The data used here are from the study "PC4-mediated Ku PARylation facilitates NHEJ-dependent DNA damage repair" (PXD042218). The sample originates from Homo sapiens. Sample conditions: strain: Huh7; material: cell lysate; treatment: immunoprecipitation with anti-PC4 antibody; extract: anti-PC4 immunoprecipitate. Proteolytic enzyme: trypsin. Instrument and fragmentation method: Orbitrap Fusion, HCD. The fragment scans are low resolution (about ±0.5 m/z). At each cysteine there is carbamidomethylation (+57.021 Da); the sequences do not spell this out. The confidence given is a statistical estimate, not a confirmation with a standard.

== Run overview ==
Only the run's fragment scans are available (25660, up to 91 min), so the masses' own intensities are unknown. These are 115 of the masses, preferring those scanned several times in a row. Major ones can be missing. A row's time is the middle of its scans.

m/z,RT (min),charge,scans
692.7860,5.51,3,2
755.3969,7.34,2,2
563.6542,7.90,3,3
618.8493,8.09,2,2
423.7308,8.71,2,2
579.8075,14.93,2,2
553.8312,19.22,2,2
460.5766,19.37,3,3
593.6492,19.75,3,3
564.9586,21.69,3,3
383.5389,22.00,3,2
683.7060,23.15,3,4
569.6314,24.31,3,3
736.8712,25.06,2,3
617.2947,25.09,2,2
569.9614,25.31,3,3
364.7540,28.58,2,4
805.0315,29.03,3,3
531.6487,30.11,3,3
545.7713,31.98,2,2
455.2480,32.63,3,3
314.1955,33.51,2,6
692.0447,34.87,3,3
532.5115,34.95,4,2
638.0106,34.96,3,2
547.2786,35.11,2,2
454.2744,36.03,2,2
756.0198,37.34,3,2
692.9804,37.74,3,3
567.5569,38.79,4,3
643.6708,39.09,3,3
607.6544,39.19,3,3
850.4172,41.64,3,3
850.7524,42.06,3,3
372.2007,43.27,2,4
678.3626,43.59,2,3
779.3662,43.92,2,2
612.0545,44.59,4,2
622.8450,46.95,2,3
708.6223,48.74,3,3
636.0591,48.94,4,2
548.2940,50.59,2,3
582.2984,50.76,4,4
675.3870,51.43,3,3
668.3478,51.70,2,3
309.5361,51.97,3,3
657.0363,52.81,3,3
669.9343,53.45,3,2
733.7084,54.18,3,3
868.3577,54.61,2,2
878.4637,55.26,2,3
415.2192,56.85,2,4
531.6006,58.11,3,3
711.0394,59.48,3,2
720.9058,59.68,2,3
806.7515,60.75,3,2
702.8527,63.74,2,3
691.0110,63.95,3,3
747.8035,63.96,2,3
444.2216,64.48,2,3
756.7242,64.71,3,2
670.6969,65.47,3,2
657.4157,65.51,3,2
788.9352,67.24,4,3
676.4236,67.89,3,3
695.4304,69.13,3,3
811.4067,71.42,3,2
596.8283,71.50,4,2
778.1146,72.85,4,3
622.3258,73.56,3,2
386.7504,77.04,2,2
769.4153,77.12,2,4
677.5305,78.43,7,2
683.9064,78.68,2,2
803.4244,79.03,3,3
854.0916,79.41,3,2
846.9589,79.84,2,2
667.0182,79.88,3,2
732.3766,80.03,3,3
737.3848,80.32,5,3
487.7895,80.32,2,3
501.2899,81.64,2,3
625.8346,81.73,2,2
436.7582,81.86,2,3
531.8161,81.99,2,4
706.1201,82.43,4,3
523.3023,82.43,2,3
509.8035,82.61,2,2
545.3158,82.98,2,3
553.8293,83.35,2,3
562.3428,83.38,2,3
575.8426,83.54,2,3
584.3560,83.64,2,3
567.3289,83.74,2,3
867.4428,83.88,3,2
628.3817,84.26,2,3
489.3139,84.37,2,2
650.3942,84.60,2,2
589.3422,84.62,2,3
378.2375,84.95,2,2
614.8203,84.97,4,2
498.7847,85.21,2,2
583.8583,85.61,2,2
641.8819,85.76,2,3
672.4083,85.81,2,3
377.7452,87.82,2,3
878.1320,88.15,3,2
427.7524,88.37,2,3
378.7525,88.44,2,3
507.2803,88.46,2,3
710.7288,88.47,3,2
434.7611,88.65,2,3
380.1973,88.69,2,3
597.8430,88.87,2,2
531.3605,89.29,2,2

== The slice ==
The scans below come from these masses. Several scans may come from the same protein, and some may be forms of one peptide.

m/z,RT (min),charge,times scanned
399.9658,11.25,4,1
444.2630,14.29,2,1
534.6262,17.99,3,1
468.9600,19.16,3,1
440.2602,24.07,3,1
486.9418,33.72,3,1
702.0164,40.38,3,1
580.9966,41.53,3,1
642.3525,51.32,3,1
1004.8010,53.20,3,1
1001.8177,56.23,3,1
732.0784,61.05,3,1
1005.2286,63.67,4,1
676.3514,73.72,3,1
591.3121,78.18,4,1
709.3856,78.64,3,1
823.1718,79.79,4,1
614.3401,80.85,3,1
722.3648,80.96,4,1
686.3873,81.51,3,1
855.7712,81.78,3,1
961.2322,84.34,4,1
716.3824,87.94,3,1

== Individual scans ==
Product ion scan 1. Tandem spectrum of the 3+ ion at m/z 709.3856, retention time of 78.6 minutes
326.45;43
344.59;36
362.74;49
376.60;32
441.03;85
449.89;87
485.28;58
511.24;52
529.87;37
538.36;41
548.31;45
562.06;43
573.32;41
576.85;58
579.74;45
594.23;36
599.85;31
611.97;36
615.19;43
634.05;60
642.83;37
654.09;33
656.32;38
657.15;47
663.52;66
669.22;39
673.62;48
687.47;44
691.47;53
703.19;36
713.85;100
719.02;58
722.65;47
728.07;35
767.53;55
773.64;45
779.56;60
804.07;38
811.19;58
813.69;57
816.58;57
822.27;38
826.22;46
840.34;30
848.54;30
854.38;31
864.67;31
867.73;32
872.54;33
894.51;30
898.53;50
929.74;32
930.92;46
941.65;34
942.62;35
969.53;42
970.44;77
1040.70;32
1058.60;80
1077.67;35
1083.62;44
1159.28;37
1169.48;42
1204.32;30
Explained peaks: y6 at 687.47, y7 +E at 816.58, y8 +L at 929.74, y9 +E at 1058.60, y9(2+) at 529.87, y10(2+) +V at 579.74, y11(2+) +A at 615.19, b7 at 898.53, b7(2+) at 449.89, b8 +A at 969.53
Proposed sequence: ERQQQVEAVELEAKEVLK, probability 0.90
From: Kinectin (KTN1, Q86UP2)

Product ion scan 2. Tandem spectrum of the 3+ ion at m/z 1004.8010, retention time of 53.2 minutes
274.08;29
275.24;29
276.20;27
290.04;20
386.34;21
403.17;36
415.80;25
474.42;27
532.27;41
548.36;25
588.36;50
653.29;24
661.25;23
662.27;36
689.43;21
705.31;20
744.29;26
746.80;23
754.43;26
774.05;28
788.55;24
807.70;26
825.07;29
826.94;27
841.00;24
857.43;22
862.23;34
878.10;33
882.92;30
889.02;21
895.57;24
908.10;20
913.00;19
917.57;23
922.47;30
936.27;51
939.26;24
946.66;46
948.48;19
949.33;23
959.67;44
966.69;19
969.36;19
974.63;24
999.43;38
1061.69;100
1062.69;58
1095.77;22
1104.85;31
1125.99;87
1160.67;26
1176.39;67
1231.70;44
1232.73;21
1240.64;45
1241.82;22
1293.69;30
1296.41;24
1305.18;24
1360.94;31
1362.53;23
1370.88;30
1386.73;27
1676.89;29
Explained peaks: y2 +KK at 275.24, y5 +PTD at 588.36, y6 +T at 689.43, y9 +GSI at 946.66, y10 +N[+0.9840] at 1061.69, y11 +V at 1160.67, y12 +A at 1231.70, y17 at 1676.89, y19(2+) +IQ at 959.67, y23(2+) at 1125.99, y24(2+) +T at 1176.39, y25(2+) +E at 1240.64, y26(2+) +E at 1305.18, b2 +IC at 274.08, b3 +E at 403.17, b4 +E at 532.27, b5 +E at 661.25, y26-H2O(2+) at 1296.41, b6-H2O at 744.29, b18-H2O(2+) at 917.57, y10+i at 1062.69, y12+i at 1232.73
Proposed sequence: ICEEETGSTSIQAADSTAVN[+0.9840]GSITPTDKK picked at isotope +1, probability 0.85; alternatively another sequence or form, probability 0.15
From: Cytokine-like nuclear factor N-PAC (GLYR1, Q49A26)

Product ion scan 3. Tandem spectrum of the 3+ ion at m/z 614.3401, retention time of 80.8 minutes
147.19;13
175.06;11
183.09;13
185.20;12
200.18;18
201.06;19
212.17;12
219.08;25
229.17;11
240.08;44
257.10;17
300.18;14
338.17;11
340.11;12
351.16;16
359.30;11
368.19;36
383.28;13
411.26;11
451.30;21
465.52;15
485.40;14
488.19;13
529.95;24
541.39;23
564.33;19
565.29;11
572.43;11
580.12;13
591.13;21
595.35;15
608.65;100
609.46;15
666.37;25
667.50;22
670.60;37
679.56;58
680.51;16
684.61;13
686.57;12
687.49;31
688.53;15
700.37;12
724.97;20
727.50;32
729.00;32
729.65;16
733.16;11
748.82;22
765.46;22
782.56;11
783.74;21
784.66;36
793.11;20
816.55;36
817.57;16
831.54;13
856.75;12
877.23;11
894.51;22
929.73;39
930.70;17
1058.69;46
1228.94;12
Against scan 1, the neutral mass is about 285.14 Da lighter. Recurring here: scan 1's y6, y7, y8, y9 and y9(2+).
Explained peaks: y1 +K at 147.19, y3 +VL at 359.30, y6 +AKE at 687.49, y7 +E at 816.55, y8 +L at 929.73, y8(2+) at 465.52, y9 +E at 1058.69, y9(2+) at 529.95, y12(2+) +EAV at 679.56, y13(2+) +V at 729.00, y14(2+) +Q at 793.11, b2 +QQ at 257.10, b3-NH3 at 368.19, b5-H2O at 595.35, b6-H2O at 666.37, b7-H2O at 765.46, b8-H2O at 894.51, b13-H2O(2+) at 733.16, b14-H2O(2+) at 782.56, a2 at 229.17, parent-H2O(3+) at 608.65, y6+i at 688.53, y7+i at 817.57, y8+i at 930.70
Proposed sequence: QQQVEAVELEAKEVLK, probability 0.99
From: Kinectin (KTN1, Q86UP2)

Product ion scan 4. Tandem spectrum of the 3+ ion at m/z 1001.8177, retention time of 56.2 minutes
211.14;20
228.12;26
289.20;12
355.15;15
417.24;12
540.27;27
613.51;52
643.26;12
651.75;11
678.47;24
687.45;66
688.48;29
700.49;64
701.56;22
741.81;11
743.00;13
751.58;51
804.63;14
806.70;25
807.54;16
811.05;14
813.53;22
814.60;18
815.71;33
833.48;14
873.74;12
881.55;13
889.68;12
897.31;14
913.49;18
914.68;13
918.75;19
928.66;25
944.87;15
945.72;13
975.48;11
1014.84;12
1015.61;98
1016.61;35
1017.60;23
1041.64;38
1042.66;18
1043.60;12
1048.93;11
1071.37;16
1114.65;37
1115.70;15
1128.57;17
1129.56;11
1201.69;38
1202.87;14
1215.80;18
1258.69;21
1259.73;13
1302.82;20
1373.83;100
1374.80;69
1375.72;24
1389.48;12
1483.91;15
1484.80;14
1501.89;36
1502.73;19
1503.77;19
Explained peaks: y3 +AAK at 289.20, y4 +Q at 417.24, y6 +PV at 613.51, y7 +S at 700.49, y8 +I at 813.53, y9 +D at 928.66, y10 +S at 1015.61, y11 +V at 1114.65, y12 +S at 1201.69, y13 +G at 1258.69, b2 +AR at 228.12, b5 +PSQ at 540.27, b8 +FPE at 913.49, b9 +Q at 1041.64, b10 +S at 1128.57, b11 +S at 1215.80, b12 +S at 1302.82, b18(2+) at 944.87, b2-NH3 at 211.14, b6 or y14(2+) at 687.45, y15(2+) or b14(2+) at 751.58, b15-H2O(2+) or y16-H2O(2+) at 806.70, y16(2+) or b15(2+) at 815.71, y14 or b13 at 1373.83, y15 or b14 at 1501.89, y7+i at 701.56, b8+i at 914.68, y10+i at 1016.61, b9+i at 1042.66, y11+i at 1115.70, b10+i at 1129.56, y12+i at 1202.87, y13+i at 1259.73
Proposed sequence: ARPSQFPEQSSSAQQN[+0.9840]GSVSDISPVQAAK picked at isotope +1, probability 0.85; alternatively another sequence or form, probability 0.15
From: Kinesin-like protein KIF2A (KIF2A, O00139)

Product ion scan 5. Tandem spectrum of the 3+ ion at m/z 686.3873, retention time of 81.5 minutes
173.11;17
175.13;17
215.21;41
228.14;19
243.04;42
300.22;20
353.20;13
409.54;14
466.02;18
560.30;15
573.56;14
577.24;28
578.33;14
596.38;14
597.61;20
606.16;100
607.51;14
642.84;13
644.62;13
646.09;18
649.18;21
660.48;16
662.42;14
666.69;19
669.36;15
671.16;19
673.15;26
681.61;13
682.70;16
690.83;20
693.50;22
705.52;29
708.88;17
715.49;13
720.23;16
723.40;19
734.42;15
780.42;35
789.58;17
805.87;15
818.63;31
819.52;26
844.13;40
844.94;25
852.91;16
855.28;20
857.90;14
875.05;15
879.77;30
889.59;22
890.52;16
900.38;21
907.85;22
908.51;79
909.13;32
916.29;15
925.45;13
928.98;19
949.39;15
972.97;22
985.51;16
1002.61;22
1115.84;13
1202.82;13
Explained peaks: y1 +R at 175.13, y4 +ECI at 577.24, y5 +K at 705.52, y6 +L at 818.63, y7 +A at 889.59, y8 +L at 1002.61, y9 +L at 1115.84, y10 +S at 1202.82, y12(2+) +NK at 723.40, y14(2+) +EI at 844.13, y15(2+) +A at 879.77, y16(3+) +G at 606.16, y17(2+) +E at 972.97, b2 +LE at 243.04, b3 +G at 300.22, b15(2+) at 805.87, y4-NH3 at 560.30, a2 at 215.21, b4-H2O or y5(2+) at 353.20
Proposed sequence: LEGAEINKSLLALKECIR, probability 0.99
From: Kinesin-like protein KIF2A (KIF2A, O00139)

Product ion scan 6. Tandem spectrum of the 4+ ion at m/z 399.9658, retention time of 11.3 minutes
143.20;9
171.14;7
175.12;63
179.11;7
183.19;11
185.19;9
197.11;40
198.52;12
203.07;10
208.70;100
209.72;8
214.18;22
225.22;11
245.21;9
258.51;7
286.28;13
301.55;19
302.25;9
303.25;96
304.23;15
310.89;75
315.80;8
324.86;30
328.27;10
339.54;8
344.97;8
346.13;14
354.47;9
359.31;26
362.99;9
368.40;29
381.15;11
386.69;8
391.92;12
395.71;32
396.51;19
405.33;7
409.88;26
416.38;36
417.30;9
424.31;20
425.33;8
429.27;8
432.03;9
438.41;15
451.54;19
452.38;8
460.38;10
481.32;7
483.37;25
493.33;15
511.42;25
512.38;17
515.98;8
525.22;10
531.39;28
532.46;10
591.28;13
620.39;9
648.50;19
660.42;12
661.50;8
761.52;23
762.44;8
Explained peaks: y1 +R at 175.12, y2 +K at 303.25, y3 +L at 416.38, y3(2+) at 208.70, y4 +D at 531.39, y5 +E at 660.42, y6 +T at 761.52, y7(2+) +T at 432.03, b2 +GR at 214.18, b4 +PI at 424.31, b5 +S at 511.42, b6 +H at 648.50, b6(2+) at 324.86, b7(2+) +S at 368.40, b11(2+) at 591.28, y2-NH3 at 286.28, b2-NH3 at 197.11, b5-H2O at 493.33, a5 at 483.37, a6 at 620.39, parent-H2O(4+) at 395.71, y3+i at 417.30, y4+i at 532.46, y6+i at 762.44
Proposed sequence: GRPISHSTTEDLKR, probability 0.99
From: ESF1 homolog (ESF1, Q9H501)

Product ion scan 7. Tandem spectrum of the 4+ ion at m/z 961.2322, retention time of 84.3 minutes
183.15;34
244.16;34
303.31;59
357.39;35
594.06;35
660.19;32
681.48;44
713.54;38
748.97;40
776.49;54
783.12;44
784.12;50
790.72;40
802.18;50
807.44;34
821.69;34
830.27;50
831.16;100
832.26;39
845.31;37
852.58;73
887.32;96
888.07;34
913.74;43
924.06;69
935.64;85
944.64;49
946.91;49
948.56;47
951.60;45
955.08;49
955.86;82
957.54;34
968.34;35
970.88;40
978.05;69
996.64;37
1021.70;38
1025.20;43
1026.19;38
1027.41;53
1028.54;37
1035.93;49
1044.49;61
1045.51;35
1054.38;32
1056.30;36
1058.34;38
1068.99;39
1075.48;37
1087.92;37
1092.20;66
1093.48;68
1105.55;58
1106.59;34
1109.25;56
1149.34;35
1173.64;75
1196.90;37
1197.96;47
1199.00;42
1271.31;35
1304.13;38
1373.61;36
Explained peaks: y2 +KR at 303.31, y6 at 713.54, y8 +SS at 887.32, y17(2+) at 968.34, b7 at 830.27, b9 +VD at 1044.49, b13(2+) at 748.97, b18(2+) at 1035.93, b19(2+) +I at 1092.20, y21(2+) or b10 at 1173.64, b9+i at 1045.51
Proposed sequence: [-17.0265]-QKTENVFVDEPLIHATTYIPLM[+15.9949]DNADSSPVVDKR, probability 0.90
From: Kinectin (KTN1, Q86UP2)

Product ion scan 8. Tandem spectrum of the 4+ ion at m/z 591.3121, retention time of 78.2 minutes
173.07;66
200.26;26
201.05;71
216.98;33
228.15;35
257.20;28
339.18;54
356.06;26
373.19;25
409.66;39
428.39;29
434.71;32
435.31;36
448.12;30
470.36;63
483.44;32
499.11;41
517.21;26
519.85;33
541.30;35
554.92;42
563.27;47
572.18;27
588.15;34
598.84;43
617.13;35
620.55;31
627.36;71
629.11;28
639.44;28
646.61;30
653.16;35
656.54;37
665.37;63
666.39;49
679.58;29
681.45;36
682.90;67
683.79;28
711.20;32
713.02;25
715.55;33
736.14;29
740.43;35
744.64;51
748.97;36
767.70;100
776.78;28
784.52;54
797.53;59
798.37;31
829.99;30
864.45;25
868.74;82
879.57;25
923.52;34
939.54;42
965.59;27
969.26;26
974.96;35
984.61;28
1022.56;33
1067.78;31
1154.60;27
Explained peaks: y9 at 939.54, y10 +Q at 1067.78, y11(2+) +E at 598.84, b2 +AE at 201.05, b4 +VQ at 428.39, b12-H2O(2+) at 639.44, a2 at 173.07, y7 or b7 at 797.53, y8 or b8 at 868.74
Proposed sequence: AEVQKLQALANEQAAAAHELEK, probability 0.90
From: Kinectin (KTN1, Q86UP2)

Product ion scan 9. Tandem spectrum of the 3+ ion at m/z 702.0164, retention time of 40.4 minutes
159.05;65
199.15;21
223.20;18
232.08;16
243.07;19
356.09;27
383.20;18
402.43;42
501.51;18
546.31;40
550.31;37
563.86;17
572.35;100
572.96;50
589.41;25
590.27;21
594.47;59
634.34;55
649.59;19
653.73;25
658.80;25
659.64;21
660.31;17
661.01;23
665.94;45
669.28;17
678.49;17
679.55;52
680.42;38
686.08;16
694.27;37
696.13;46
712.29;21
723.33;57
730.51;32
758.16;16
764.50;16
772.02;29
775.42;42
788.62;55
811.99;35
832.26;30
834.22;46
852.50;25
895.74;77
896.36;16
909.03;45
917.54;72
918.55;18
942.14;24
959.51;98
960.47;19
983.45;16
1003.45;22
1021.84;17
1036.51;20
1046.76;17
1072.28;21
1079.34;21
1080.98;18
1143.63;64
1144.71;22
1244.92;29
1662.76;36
Explained peaks: y4 at 546.31, y6 +EI at 788.62, y7 +E at 917.54, y8 +E at 1046.76, y9 +P at 1143.63, y9(2+) at 572.35, y16(2+) at 895.74, y17(2+) +K at 959.51, b4 at 402.43, b12(2+) at 594.47, b13(2+) +E at 658.80, b14(2+) +E at 723.33, y12-H2O(2+) at 686.08, a2 at 159.05, parent-H2O(3+) at 696.13, y7+i at 918.55, y9+i at 1144.71
Proposed sequence: SVKSAKDGTSPEEEIEIER, probability 0.99
From: ESF1 homolog (ESF1, Q9H501)

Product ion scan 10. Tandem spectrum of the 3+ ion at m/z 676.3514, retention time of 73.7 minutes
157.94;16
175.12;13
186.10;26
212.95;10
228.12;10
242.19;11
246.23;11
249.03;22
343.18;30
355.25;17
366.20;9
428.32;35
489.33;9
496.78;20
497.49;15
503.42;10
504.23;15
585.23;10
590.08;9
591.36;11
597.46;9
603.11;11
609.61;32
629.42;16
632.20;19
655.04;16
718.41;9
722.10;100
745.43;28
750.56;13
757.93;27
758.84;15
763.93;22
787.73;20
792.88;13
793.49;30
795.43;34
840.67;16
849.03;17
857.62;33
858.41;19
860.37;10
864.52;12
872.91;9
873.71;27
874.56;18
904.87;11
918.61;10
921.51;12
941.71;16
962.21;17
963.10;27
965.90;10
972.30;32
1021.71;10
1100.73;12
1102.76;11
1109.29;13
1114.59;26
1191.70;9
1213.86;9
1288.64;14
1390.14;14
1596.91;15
Explained peaks: y1 +R at 175.12, y4 +EAE at 504.23, y5 +Q at 632.20, y6 +L at 745.43, y8 +VQ at 972.30, y9 +K at 1100.73, y10 +L at 1213.86, y12(2+) +TQ at 722.10, y14(2+) +AA at 792.88, y16(2+) +EQ at 921.51, b2 +NA at 186.10, b6 at 585.23
Proposed sequence: NAEQAATQLKVQLQEAER, probability 0.99
From: Kinectin (KTN1, Q86UP2)

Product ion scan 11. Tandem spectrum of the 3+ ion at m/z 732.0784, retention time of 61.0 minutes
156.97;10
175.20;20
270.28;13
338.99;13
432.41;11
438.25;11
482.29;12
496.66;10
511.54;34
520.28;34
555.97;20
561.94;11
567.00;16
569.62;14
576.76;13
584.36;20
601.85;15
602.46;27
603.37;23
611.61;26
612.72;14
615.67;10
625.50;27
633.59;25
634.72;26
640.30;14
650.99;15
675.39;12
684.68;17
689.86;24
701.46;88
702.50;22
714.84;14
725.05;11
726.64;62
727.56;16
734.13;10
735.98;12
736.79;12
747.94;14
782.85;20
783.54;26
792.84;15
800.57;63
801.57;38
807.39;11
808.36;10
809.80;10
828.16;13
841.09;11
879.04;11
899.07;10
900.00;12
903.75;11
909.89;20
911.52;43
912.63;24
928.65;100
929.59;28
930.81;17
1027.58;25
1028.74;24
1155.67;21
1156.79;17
Explained peaks: y1 +R at 175.20, y3 +QE at 432.41, y5 +GL at 602.46, y6 +V at 701.46, y7 +V at 800.57, y8 +Q at 928.65, y9 +V at 1027.58, y10 +Q at 1155.67, y14(2+) at 792.84, b2 +LR at 270.28, b4 +VL at 482.29, b5 +E at 611.61, b8 +DGK at 911.52, b9(2+) +Q at 520.28, b9-H2O(2+) at 511.54, b10(2+) or y5-H2O at 584.36, y6+i at 702.50, y7+i at 801.57, b8+i at 912.63, y8+i at 929.59, y10+i at 1156.79
Proposed sequence: LRVLEDGKQQVQVVGLQER, probability 0.99
From: Kinesin-like protein KIF2A (KIF2A, O00139)

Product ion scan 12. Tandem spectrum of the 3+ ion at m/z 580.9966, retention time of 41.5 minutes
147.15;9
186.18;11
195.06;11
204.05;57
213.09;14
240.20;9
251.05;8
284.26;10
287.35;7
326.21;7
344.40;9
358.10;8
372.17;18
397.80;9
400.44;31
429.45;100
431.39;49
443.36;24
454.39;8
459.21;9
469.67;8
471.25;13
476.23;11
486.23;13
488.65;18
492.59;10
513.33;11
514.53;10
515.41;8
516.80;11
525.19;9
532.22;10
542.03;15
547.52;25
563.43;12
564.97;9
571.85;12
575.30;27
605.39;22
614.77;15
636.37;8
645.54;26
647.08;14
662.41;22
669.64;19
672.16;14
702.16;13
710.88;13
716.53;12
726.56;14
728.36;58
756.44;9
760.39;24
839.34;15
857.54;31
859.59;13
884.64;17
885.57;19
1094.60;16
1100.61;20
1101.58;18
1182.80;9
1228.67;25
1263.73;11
Explained peaks: y1 +K at 147.15, y2 +G at 204.05, y5 +QTV at 532.22, y6 +L at 645.54, y7 +D at 760.39, y8 +P at 857.54, y8(2+) at 429.45, y11 +GGE at 1100.61, y12 +K at 1228.67, y12(2+) at 614.77, y14(2+) +LL at 728.36, y16(3+) +GK at 547.52, b3 +TGK at 287.35, b4 +L at 400.44, b5 +L at 513.33, b9 at 884.64, b12(2+) +PDL at 605.39, b13(2+) +Q at 669.64, y2-H2O at 186.18, parent-H2O(3+) at 575.30, y11+i at 1101.58
Proposed sequence: TGKLLKGGEPDLQTVGK, probability 0.99
From: Nucleolar GTP-binding protein 2 (GNL2, Q13823)

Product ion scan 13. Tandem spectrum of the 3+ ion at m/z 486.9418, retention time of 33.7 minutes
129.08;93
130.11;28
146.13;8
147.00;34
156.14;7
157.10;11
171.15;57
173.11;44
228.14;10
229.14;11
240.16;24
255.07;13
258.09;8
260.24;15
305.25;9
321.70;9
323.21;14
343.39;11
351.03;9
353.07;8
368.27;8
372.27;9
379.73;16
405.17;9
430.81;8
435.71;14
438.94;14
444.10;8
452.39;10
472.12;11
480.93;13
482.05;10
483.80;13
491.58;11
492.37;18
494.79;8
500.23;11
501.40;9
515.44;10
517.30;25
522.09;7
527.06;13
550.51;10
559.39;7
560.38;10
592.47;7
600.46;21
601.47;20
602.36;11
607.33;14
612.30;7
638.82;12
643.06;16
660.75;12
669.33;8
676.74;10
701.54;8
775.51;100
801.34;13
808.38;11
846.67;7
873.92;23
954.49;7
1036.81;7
Explained peaks: y1 +K at 147.00, y2 +I at 260.24, y4 +QE at 517.30, y5(2+) +K at 323.21, y6(2+) +L at 379.73, y11(3+) at 444.10, b2 +EK at 258.09, b6 at 701.54, b8(2+) +LK at 472.12, b10(2+) +QE at 600.46, y1-H2O at 129.08, y3-NH3 at 372.27, y4-NH3 at 500.23, b2-H2O at 240.16, b9-H2O(2+) at 527.06
Proposed sequence: EKTVQDLKQEIK, probability 0.99
From: Kinectin (KTN1, Q86UP2)

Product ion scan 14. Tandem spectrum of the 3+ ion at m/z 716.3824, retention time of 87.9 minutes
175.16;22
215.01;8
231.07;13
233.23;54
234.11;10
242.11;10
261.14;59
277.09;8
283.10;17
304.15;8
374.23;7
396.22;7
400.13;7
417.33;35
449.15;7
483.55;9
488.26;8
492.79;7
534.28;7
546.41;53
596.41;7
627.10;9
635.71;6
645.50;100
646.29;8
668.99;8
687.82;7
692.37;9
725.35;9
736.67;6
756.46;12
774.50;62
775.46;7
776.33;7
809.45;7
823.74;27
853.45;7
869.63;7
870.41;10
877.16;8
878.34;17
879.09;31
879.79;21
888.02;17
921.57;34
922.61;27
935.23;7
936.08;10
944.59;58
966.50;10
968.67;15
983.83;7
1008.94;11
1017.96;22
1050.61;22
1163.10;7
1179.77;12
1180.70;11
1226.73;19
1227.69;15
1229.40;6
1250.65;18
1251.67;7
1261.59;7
Explained peaks: y1 +R at 175.16, y2 +E at 304.15, y3 +L at 417.33, y4 +E at 546.41, y5 +V at 645.50, y6 +E at 774.50, y7 +F at 921.57, y8 +E at 1050.61, y9 +E at 1179.77, y10 +A at 1250.65, y14(2+) at 823.74, y17(2+) +FLQ at 1017.96, b2 +LF at 261.14, b3 +L at 374.23, b9 at 968.67, b11 +EE at 1226.73, y6-H2O at 756.46, y16-H2O(2+) at 935.23, a2 at 233.23, a8 at 869.63, y6+i at 775.46, y9+i at 1180.70, b11+i at 1227.69, y10+i at 1251.67
Proposed sequence: LFLQGPKIAEEFEVELER, probability 0.99
From: Pyruvate carboxylase, mitochondrial (PC, P11498)

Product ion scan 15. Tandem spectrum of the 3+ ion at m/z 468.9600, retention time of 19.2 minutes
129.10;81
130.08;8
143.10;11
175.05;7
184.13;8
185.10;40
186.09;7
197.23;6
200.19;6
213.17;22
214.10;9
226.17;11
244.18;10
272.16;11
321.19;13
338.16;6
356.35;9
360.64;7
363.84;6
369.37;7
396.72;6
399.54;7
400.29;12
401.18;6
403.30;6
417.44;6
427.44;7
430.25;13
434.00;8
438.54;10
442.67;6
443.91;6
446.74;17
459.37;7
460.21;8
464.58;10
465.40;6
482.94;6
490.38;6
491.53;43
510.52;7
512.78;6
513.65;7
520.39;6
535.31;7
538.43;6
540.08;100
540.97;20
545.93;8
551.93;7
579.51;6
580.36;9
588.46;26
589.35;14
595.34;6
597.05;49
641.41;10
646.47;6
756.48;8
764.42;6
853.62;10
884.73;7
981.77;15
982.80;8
Explained peaks: y1 +R at 175.05, y2 +P at 272.16, y3 +K at 400.29, y5 +LK at 641.41, y5(2+) at 321.19, y6 +D at 756.48, y8 +PK at 981.77, y8(2+) at 491.53, y9(2+) +P at 540.08, y10(2+) +N at 597.05, y11(2+) +V at 646.47, b2 +IV at 213.17, b7 at 764.42, y7-H2O(2+) at 434.00, b8-H2O(2+) at 430.25, a2 at 185.10, y8+i at 982.80
Proposed sequence: IVNPPKDLKKPR, probability 0.99
From: Cytokine-like nuclear factor N-PAC (GLYR1, Q49A26)

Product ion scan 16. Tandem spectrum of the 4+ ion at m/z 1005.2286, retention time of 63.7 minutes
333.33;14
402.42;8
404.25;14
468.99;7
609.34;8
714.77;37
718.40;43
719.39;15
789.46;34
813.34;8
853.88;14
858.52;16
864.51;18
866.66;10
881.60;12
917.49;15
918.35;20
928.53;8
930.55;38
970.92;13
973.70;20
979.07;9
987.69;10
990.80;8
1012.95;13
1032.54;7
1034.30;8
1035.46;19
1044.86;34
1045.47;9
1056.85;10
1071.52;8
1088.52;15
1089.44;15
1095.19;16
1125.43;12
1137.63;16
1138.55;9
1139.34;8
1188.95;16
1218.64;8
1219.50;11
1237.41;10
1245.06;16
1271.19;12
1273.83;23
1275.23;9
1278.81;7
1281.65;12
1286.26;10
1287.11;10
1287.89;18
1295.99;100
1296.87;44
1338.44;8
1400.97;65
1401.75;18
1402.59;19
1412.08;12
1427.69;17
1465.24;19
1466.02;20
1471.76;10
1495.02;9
Explained peaks: y3 +SAR at 333.33, y4 +A at 404.25, y8 at 718.40, y9 +A at 789.46, y10 +Q at 917.49, y12 +GN at 1088.52, y13(2+) +E at 609.34, y15 +PI at 1427.69, y15(2+) at 714.77, b10 at 1218.64, b15(2+) at 866.66, b16(2+) +Q at 930.55, b18(2+) +LN[+0.9840] at 1044.86, b20(2+) +GE at 1137.63, b22(2+) +TN at 1245.06, b23(2+) +T at 1295.99, b25(2+) +PI at 1400.97, b26(2+) +E at 1465.24, b28(3+) +GN at 1034.30, y8+i at 719.39
Proposed sequence: FREIQQELSSGRNEGQLN[+0.9840]GETNTPIEGNQAGDAAASAR picked at isotope +1, probability 0.60; alternatively another sequence or form, probability 0.40
From: Protein SON (SON, P18583), if the peptide is right

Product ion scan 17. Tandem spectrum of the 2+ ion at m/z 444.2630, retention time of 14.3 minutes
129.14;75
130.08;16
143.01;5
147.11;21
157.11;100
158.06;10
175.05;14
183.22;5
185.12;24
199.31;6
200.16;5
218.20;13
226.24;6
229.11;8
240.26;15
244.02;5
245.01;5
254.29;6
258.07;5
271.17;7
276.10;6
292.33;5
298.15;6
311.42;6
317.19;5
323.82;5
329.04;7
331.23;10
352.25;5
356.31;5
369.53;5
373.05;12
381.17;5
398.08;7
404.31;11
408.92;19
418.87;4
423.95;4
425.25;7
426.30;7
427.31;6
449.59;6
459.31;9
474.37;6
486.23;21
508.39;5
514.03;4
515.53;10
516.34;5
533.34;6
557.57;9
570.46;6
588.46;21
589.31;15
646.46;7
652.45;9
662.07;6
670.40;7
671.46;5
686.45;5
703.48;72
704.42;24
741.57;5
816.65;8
Explained peaks: y1 +K at 147.11, y2 +A at 218.20, y3 +I at 331.23, y4 +K at 459.31, y5 +E at 588.46, y6 +D at 703.48, y7 +L at 816.65, y7(2+) at 408.92, b2 +AL at 185.12, b5 +DEK at 557.57, b6 +I at 670.40, b7 +A at 741.57, y1-H2O at 129.14, y5-H2O at 570.46, y6-NH3 at 686.45, b6-H2O at 652.45, a2 at 157.11, y6+i at 704.42
Proposed sequence: ALDEKIAK, probability 0.99
From: Nucleolar GTP-binding protein 2 (GNL2, Q13823)

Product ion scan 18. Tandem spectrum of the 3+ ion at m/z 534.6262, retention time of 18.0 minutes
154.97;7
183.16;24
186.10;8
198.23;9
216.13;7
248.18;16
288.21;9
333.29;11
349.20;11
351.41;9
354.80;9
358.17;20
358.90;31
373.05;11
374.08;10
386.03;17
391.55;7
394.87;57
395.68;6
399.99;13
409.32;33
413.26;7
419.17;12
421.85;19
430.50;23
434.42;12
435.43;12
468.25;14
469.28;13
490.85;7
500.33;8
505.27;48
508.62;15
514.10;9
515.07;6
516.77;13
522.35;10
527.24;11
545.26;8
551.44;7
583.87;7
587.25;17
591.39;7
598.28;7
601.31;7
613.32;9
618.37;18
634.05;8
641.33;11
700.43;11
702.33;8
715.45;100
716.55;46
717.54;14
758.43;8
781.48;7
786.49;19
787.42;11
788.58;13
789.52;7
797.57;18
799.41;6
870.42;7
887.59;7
Explained peaks: y2 +TK at 248.18, y5 +AGE at 505.27, y6 +I at 618.37, y7 +P at 715.45, y7(2+) at 358.17, y8 +A at 786.49, y10(2+) +NV at 500.33, b2 +SK at 216.13, b8 at 887.59, b12(2+) at 613.32, y6-NH3 at 601.31, b2-H2O at 198.23, b7-NH3 at 799.41, b8-H2O(2+) at 435.43, y9-H2O(2+) or y4 at 434.42, y7+i at 716.55, y8+i at 787.42
Proposed sequence: SKKVCNVAPIAGETK, probability 0.99
From: Nucleolar GTP-binding protein 2 (GNL2, Q13823)

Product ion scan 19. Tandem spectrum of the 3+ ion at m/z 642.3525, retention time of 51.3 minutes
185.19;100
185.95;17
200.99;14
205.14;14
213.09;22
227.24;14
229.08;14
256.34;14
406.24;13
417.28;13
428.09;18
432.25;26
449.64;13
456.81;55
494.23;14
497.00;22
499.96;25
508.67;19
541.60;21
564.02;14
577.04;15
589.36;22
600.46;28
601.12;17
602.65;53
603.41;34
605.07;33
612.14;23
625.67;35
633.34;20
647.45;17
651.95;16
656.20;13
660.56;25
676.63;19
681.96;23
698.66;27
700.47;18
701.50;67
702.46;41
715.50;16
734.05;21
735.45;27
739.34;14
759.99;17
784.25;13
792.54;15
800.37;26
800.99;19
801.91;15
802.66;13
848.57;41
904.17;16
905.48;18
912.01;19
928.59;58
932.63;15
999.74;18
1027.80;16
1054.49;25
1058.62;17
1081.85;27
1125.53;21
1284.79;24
Compared with scan 11, this peptide measures about 269.18 Da lighter. The peaks in common include scan 11's y3, y5, y6, y7, y8, y9 and y14(2+). Shifted by that mass: that scan's b4 to 213.09 (b2 here).
Explained peaks: y3 +QER at 432.25, y5 +GL at 602.65, y6 +V at 701.50, y7 +V at 800.37, y8 +Q at 928.59, y9 +V at 1027.80, y14(2+) at 792.54, b2 +VL at 213.09, b8(2+) at 449.64, b10 +VQ at 1125.53, b13-H2O(2+) at 681.96, b15-H2O(2+) at 802.66, a2 at 185.19
Proposed sequence: VLEDGKQQVQVVGLQER, probability 0.99
From: Kinesin-like protein KIF2A (KIF2A, O00139)

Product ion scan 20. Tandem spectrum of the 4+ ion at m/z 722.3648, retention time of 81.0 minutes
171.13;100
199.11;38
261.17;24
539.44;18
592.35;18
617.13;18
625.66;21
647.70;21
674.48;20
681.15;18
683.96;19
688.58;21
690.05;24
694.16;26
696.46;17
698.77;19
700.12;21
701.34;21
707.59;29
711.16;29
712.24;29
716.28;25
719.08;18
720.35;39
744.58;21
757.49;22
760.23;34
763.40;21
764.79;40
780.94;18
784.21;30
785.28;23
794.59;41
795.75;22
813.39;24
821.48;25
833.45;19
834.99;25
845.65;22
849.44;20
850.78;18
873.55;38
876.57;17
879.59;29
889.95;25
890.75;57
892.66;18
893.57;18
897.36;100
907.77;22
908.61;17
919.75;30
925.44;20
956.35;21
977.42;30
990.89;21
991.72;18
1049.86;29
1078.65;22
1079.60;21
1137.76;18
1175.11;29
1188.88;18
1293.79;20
Explained peaks: y2 +NK at 261.17, y7 at 833.45, y9 +SG at 977.42, y10 +T at 1078.65, y13 +AGS at 1293.79, y14(2+) +E at 712.24, y17(2+) +DFE at 907.77, y19(3+) +NI at 681.15, y20(2+) +G at 1049.86, y20(3+) at 700.12, b2 +VV at 199.11, b6 at 539.44, a2 at 171.13, y25(3+) or y8-NH3 at 873.55, y8 or y26-H2O(3+) at 890.75
Proposed sequence: VVAGVLHLGNIDFEEAGSTSGGCNLKNK, probability 0.99
From: Unconventional myosin-VI (MYO6, Q9UM54)

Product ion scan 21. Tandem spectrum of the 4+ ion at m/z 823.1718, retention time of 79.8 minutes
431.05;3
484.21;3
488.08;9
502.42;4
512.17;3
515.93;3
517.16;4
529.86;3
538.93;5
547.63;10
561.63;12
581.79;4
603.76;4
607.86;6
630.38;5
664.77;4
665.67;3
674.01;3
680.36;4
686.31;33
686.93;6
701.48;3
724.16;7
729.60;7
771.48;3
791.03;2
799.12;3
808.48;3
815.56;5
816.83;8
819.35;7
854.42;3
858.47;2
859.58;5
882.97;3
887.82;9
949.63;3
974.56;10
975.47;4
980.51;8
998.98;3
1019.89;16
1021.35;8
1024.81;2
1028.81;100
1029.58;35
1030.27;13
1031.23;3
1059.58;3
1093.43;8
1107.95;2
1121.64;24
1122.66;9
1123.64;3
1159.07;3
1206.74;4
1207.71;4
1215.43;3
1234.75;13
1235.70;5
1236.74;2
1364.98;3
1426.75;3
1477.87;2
Explained peaks: y6 at 630.38, y7 +V at 729.60, y13 at 1477.87, y19(2+) at 1028.81, y19(3+) at 686.31, b9 at 974.56, b9(2+) at 488.08, b10 +F at 1121.64, b10(2+) at 561.63, b11 +I at 1234.75, b24(3+) at 887.82, a11 at 1206.74, b9+i at 975.47, b10+i at 1122.66, b11+i at 1235.70
Proposed sequence: LSTGREAVCFIPGEGHTLQEHQIVLVEGGR, probability 0.99
From: Small ribosomal subunit protein uS12m (MRPS12, O15235)

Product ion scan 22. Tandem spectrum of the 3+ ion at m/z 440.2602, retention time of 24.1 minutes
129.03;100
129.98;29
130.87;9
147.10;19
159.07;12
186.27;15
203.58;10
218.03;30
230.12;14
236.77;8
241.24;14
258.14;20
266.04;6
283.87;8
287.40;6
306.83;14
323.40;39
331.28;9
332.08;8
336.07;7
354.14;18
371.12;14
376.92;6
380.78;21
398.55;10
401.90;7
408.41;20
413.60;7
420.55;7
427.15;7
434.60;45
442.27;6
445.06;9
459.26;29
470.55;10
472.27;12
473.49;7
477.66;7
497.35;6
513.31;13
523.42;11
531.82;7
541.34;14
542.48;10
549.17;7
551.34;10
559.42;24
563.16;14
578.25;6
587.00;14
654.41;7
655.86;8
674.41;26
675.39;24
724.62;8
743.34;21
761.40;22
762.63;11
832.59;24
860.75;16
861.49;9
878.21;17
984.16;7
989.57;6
Explained peaks: y1 +K at 147.10, y2 +A at 218.03, y3 +L at 331.28, y4 +K at 459.26, y6(2+) +SV at 323.40, y7(2+) +D at 380.78, b2 +TR at 258.14, b3 +L at 371.12, b3(2+) at 186.27, b4 +T at 472.27, b4(2+) at 236.77, b5 +S at 559.42, b6 +D at 674.41, b7 +S at 761.40, b10(2+) +VKL at 551.34, b11(2+) +A at 587.00, y1-H2O at 129.03, y4-NH3 at 442.27, b3-NH3 at 354.14, a2 or y4(2+) at 230.12, b5-H2O or y5-NH3 at 541.34, b7-H2O or y7-NH3 at 743.34, parent-H2O(3+) at 434.60
Proposed sequence: TRLTSDSVKLAK, probability 0.99
From: Pyruvate carboxylase, mitochondrial (PC, P11498)

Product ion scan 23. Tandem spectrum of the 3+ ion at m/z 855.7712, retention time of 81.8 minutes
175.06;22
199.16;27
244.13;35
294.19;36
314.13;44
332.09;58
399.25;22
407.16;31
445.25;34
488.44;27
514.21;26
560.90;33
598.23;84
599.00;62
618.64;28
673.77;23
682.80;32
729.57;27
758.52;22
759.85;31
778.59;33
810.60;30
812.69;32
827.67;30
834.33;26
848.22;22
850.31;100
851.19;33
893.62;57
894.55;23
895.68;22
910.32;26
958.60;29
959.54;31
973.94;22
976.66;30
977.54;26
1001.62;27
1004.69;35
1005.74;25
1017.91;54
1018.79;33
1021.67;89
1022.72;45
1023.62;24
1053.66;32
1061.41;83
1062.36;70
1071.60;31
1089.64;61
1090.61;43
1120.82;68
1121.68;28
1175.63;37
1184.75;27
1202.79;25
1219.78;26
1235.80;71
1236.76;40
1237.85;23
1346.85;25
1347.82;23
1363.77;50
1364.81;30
Explained peaks: y2 +FK at 294.19, y6 at 778.59, y7 +D at 893.62, y8 +Q at 1021.67, y9 +V at 1120.82, y9(2+) at 560.90, y10 +D at 1235.80, y10(2+) at 618.64, y11 +Q at 1363.77, y11(2+) at 682.80, y15(2+) at 910.32, y17(2+) +SK at 1017.91, y18(2+) +S at 1061.41, b3 +ESD at 332.09, b4 +L at 445.25, b9 at 976.66, b10 +L at 1089.64, b11 +L at 1202.79, b20(3+) at 758.52, b2-H2O at 199.16, b9-H2O at 958.60, b11-H2O at 1184.75, y8+i at 1022.72, b10+i at 1090.61, y9+i at 1121.68, y10+i at 1236.76, y11+i at 1364.81
Proposed sequence: ESDLSSKTQLLQDVQDENKLFK, probability 0.99
From: Kinectin (KTN1, Q86UP2)

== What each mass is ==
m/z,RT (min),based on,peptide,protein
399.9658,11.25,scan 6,GRPISHSTTEDLKR,ESF1
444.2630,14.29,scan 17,ALDEKIAK,GNL2
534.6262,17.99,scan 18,SKKVCNVAPIAGETK,GNL2
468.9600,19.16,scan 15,IVNPPKDLKKPR,GLYR1
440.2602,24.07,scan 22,TRLTSDSVKLAK,PC
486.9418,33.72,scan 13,EKTVQDLKQEIK,KTN1
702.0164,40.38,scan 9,SVKSAKDGTSPEEEIEIER,ESF1
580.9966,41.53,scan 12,TGKLLKGGEPDLQTVGK,GNL2
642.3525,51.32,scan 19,VLEDGKQQVQVVGLQER,KIF2A
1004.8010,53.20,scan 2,ICEEETGSTSIQAADSTAVN[+0.9840]GSITPTDKK picked at isotope +1,GLYR1
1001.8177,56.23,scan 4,ARPSQFPEQSSSAQQN[+0.9840]GSVSDISPVQAAK picked at isotope +1,KIF2A
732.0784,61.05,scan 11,LRVLEDGKQQVQVVGLQER,KIF2A
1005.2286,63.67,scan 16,FREIQQELSSGRNEGQLN[+0.9840]GETNTPIEGNQAGDAAASAR picked at isotope +1 (uncertain),"SON, if the peptide is right"
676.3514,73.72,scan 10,NAEQAATQLKVQLQEAER,KTN1
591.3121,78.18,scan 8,AEVQKLQALANEQAAAAHELEK,KTN1
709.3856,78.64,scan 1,ERQQQVEAVELEAKEVLK,KTN1
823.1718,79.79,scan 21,LSTGREAVCFIPGEGHTLQEHQIVLVEGGR,MRPS12
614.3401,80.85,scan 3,QQQVEAVELEAKEVLK,KTN1
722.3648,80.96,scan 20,VVAGVLHLGNIDFEEAGSTSGGCNLKNK,MYO6
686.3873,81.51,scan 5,LEGAEINKSLLALKECIR,KIF2A
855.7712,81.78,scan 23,ESDLSSKTQLLQDVQDENKLFK,KTN1
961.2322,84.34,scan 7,[-17.0265]-QKTENVFVDEPLIHATTYIPLM[+15.9949]DNADSSPVVDKR,KTN1
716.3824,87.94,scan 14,LFLQGPKIAEEFEVELER,PC

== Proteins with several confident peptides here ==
- Scans 1, 3, 7, 8, 10, 13 and 23: 7 peptides of Kinectin (KTN1, Q86UP2). These scans cover residues 216-249, 478-495, 649-670, 828-839, 953-974 and 1060-1077 of its 1357 residues.
- Scans 2 and 15: 2 peptides of Cytokine-like nuclear factor N-PAC (GLYR1, Q49A26). These scans cover residues 26-37 and 241-269 of its 553 residues.
- Scans 4, 5, 11 and 19: 4 peptides of Kinesin-like protein KIF2A (KIF2A, O00139). These scans cover residues 118-146, 384-402 and 476-493 of its 706 residues.
- Scans 6 and 9: 2 peptides of ESF1 homolog (ESF1, Q9H501). These scans cover residues 57-70 and 685-703 of its 851 residues.
- Scans 12, 17 and 18: 3 peptides of Nucleolar GTP-binding protein 2 (GNL2, Q13823). These scans cover residues 332-346, 429-445 and 599-606 of its 731 residues.
- Scans 14 and 22: 2 peptides of Pyruvate carboxylase, mitochondrial (PC, P11498). These scans cover residues 289-300 and 1037-1054 of its 1178 residues.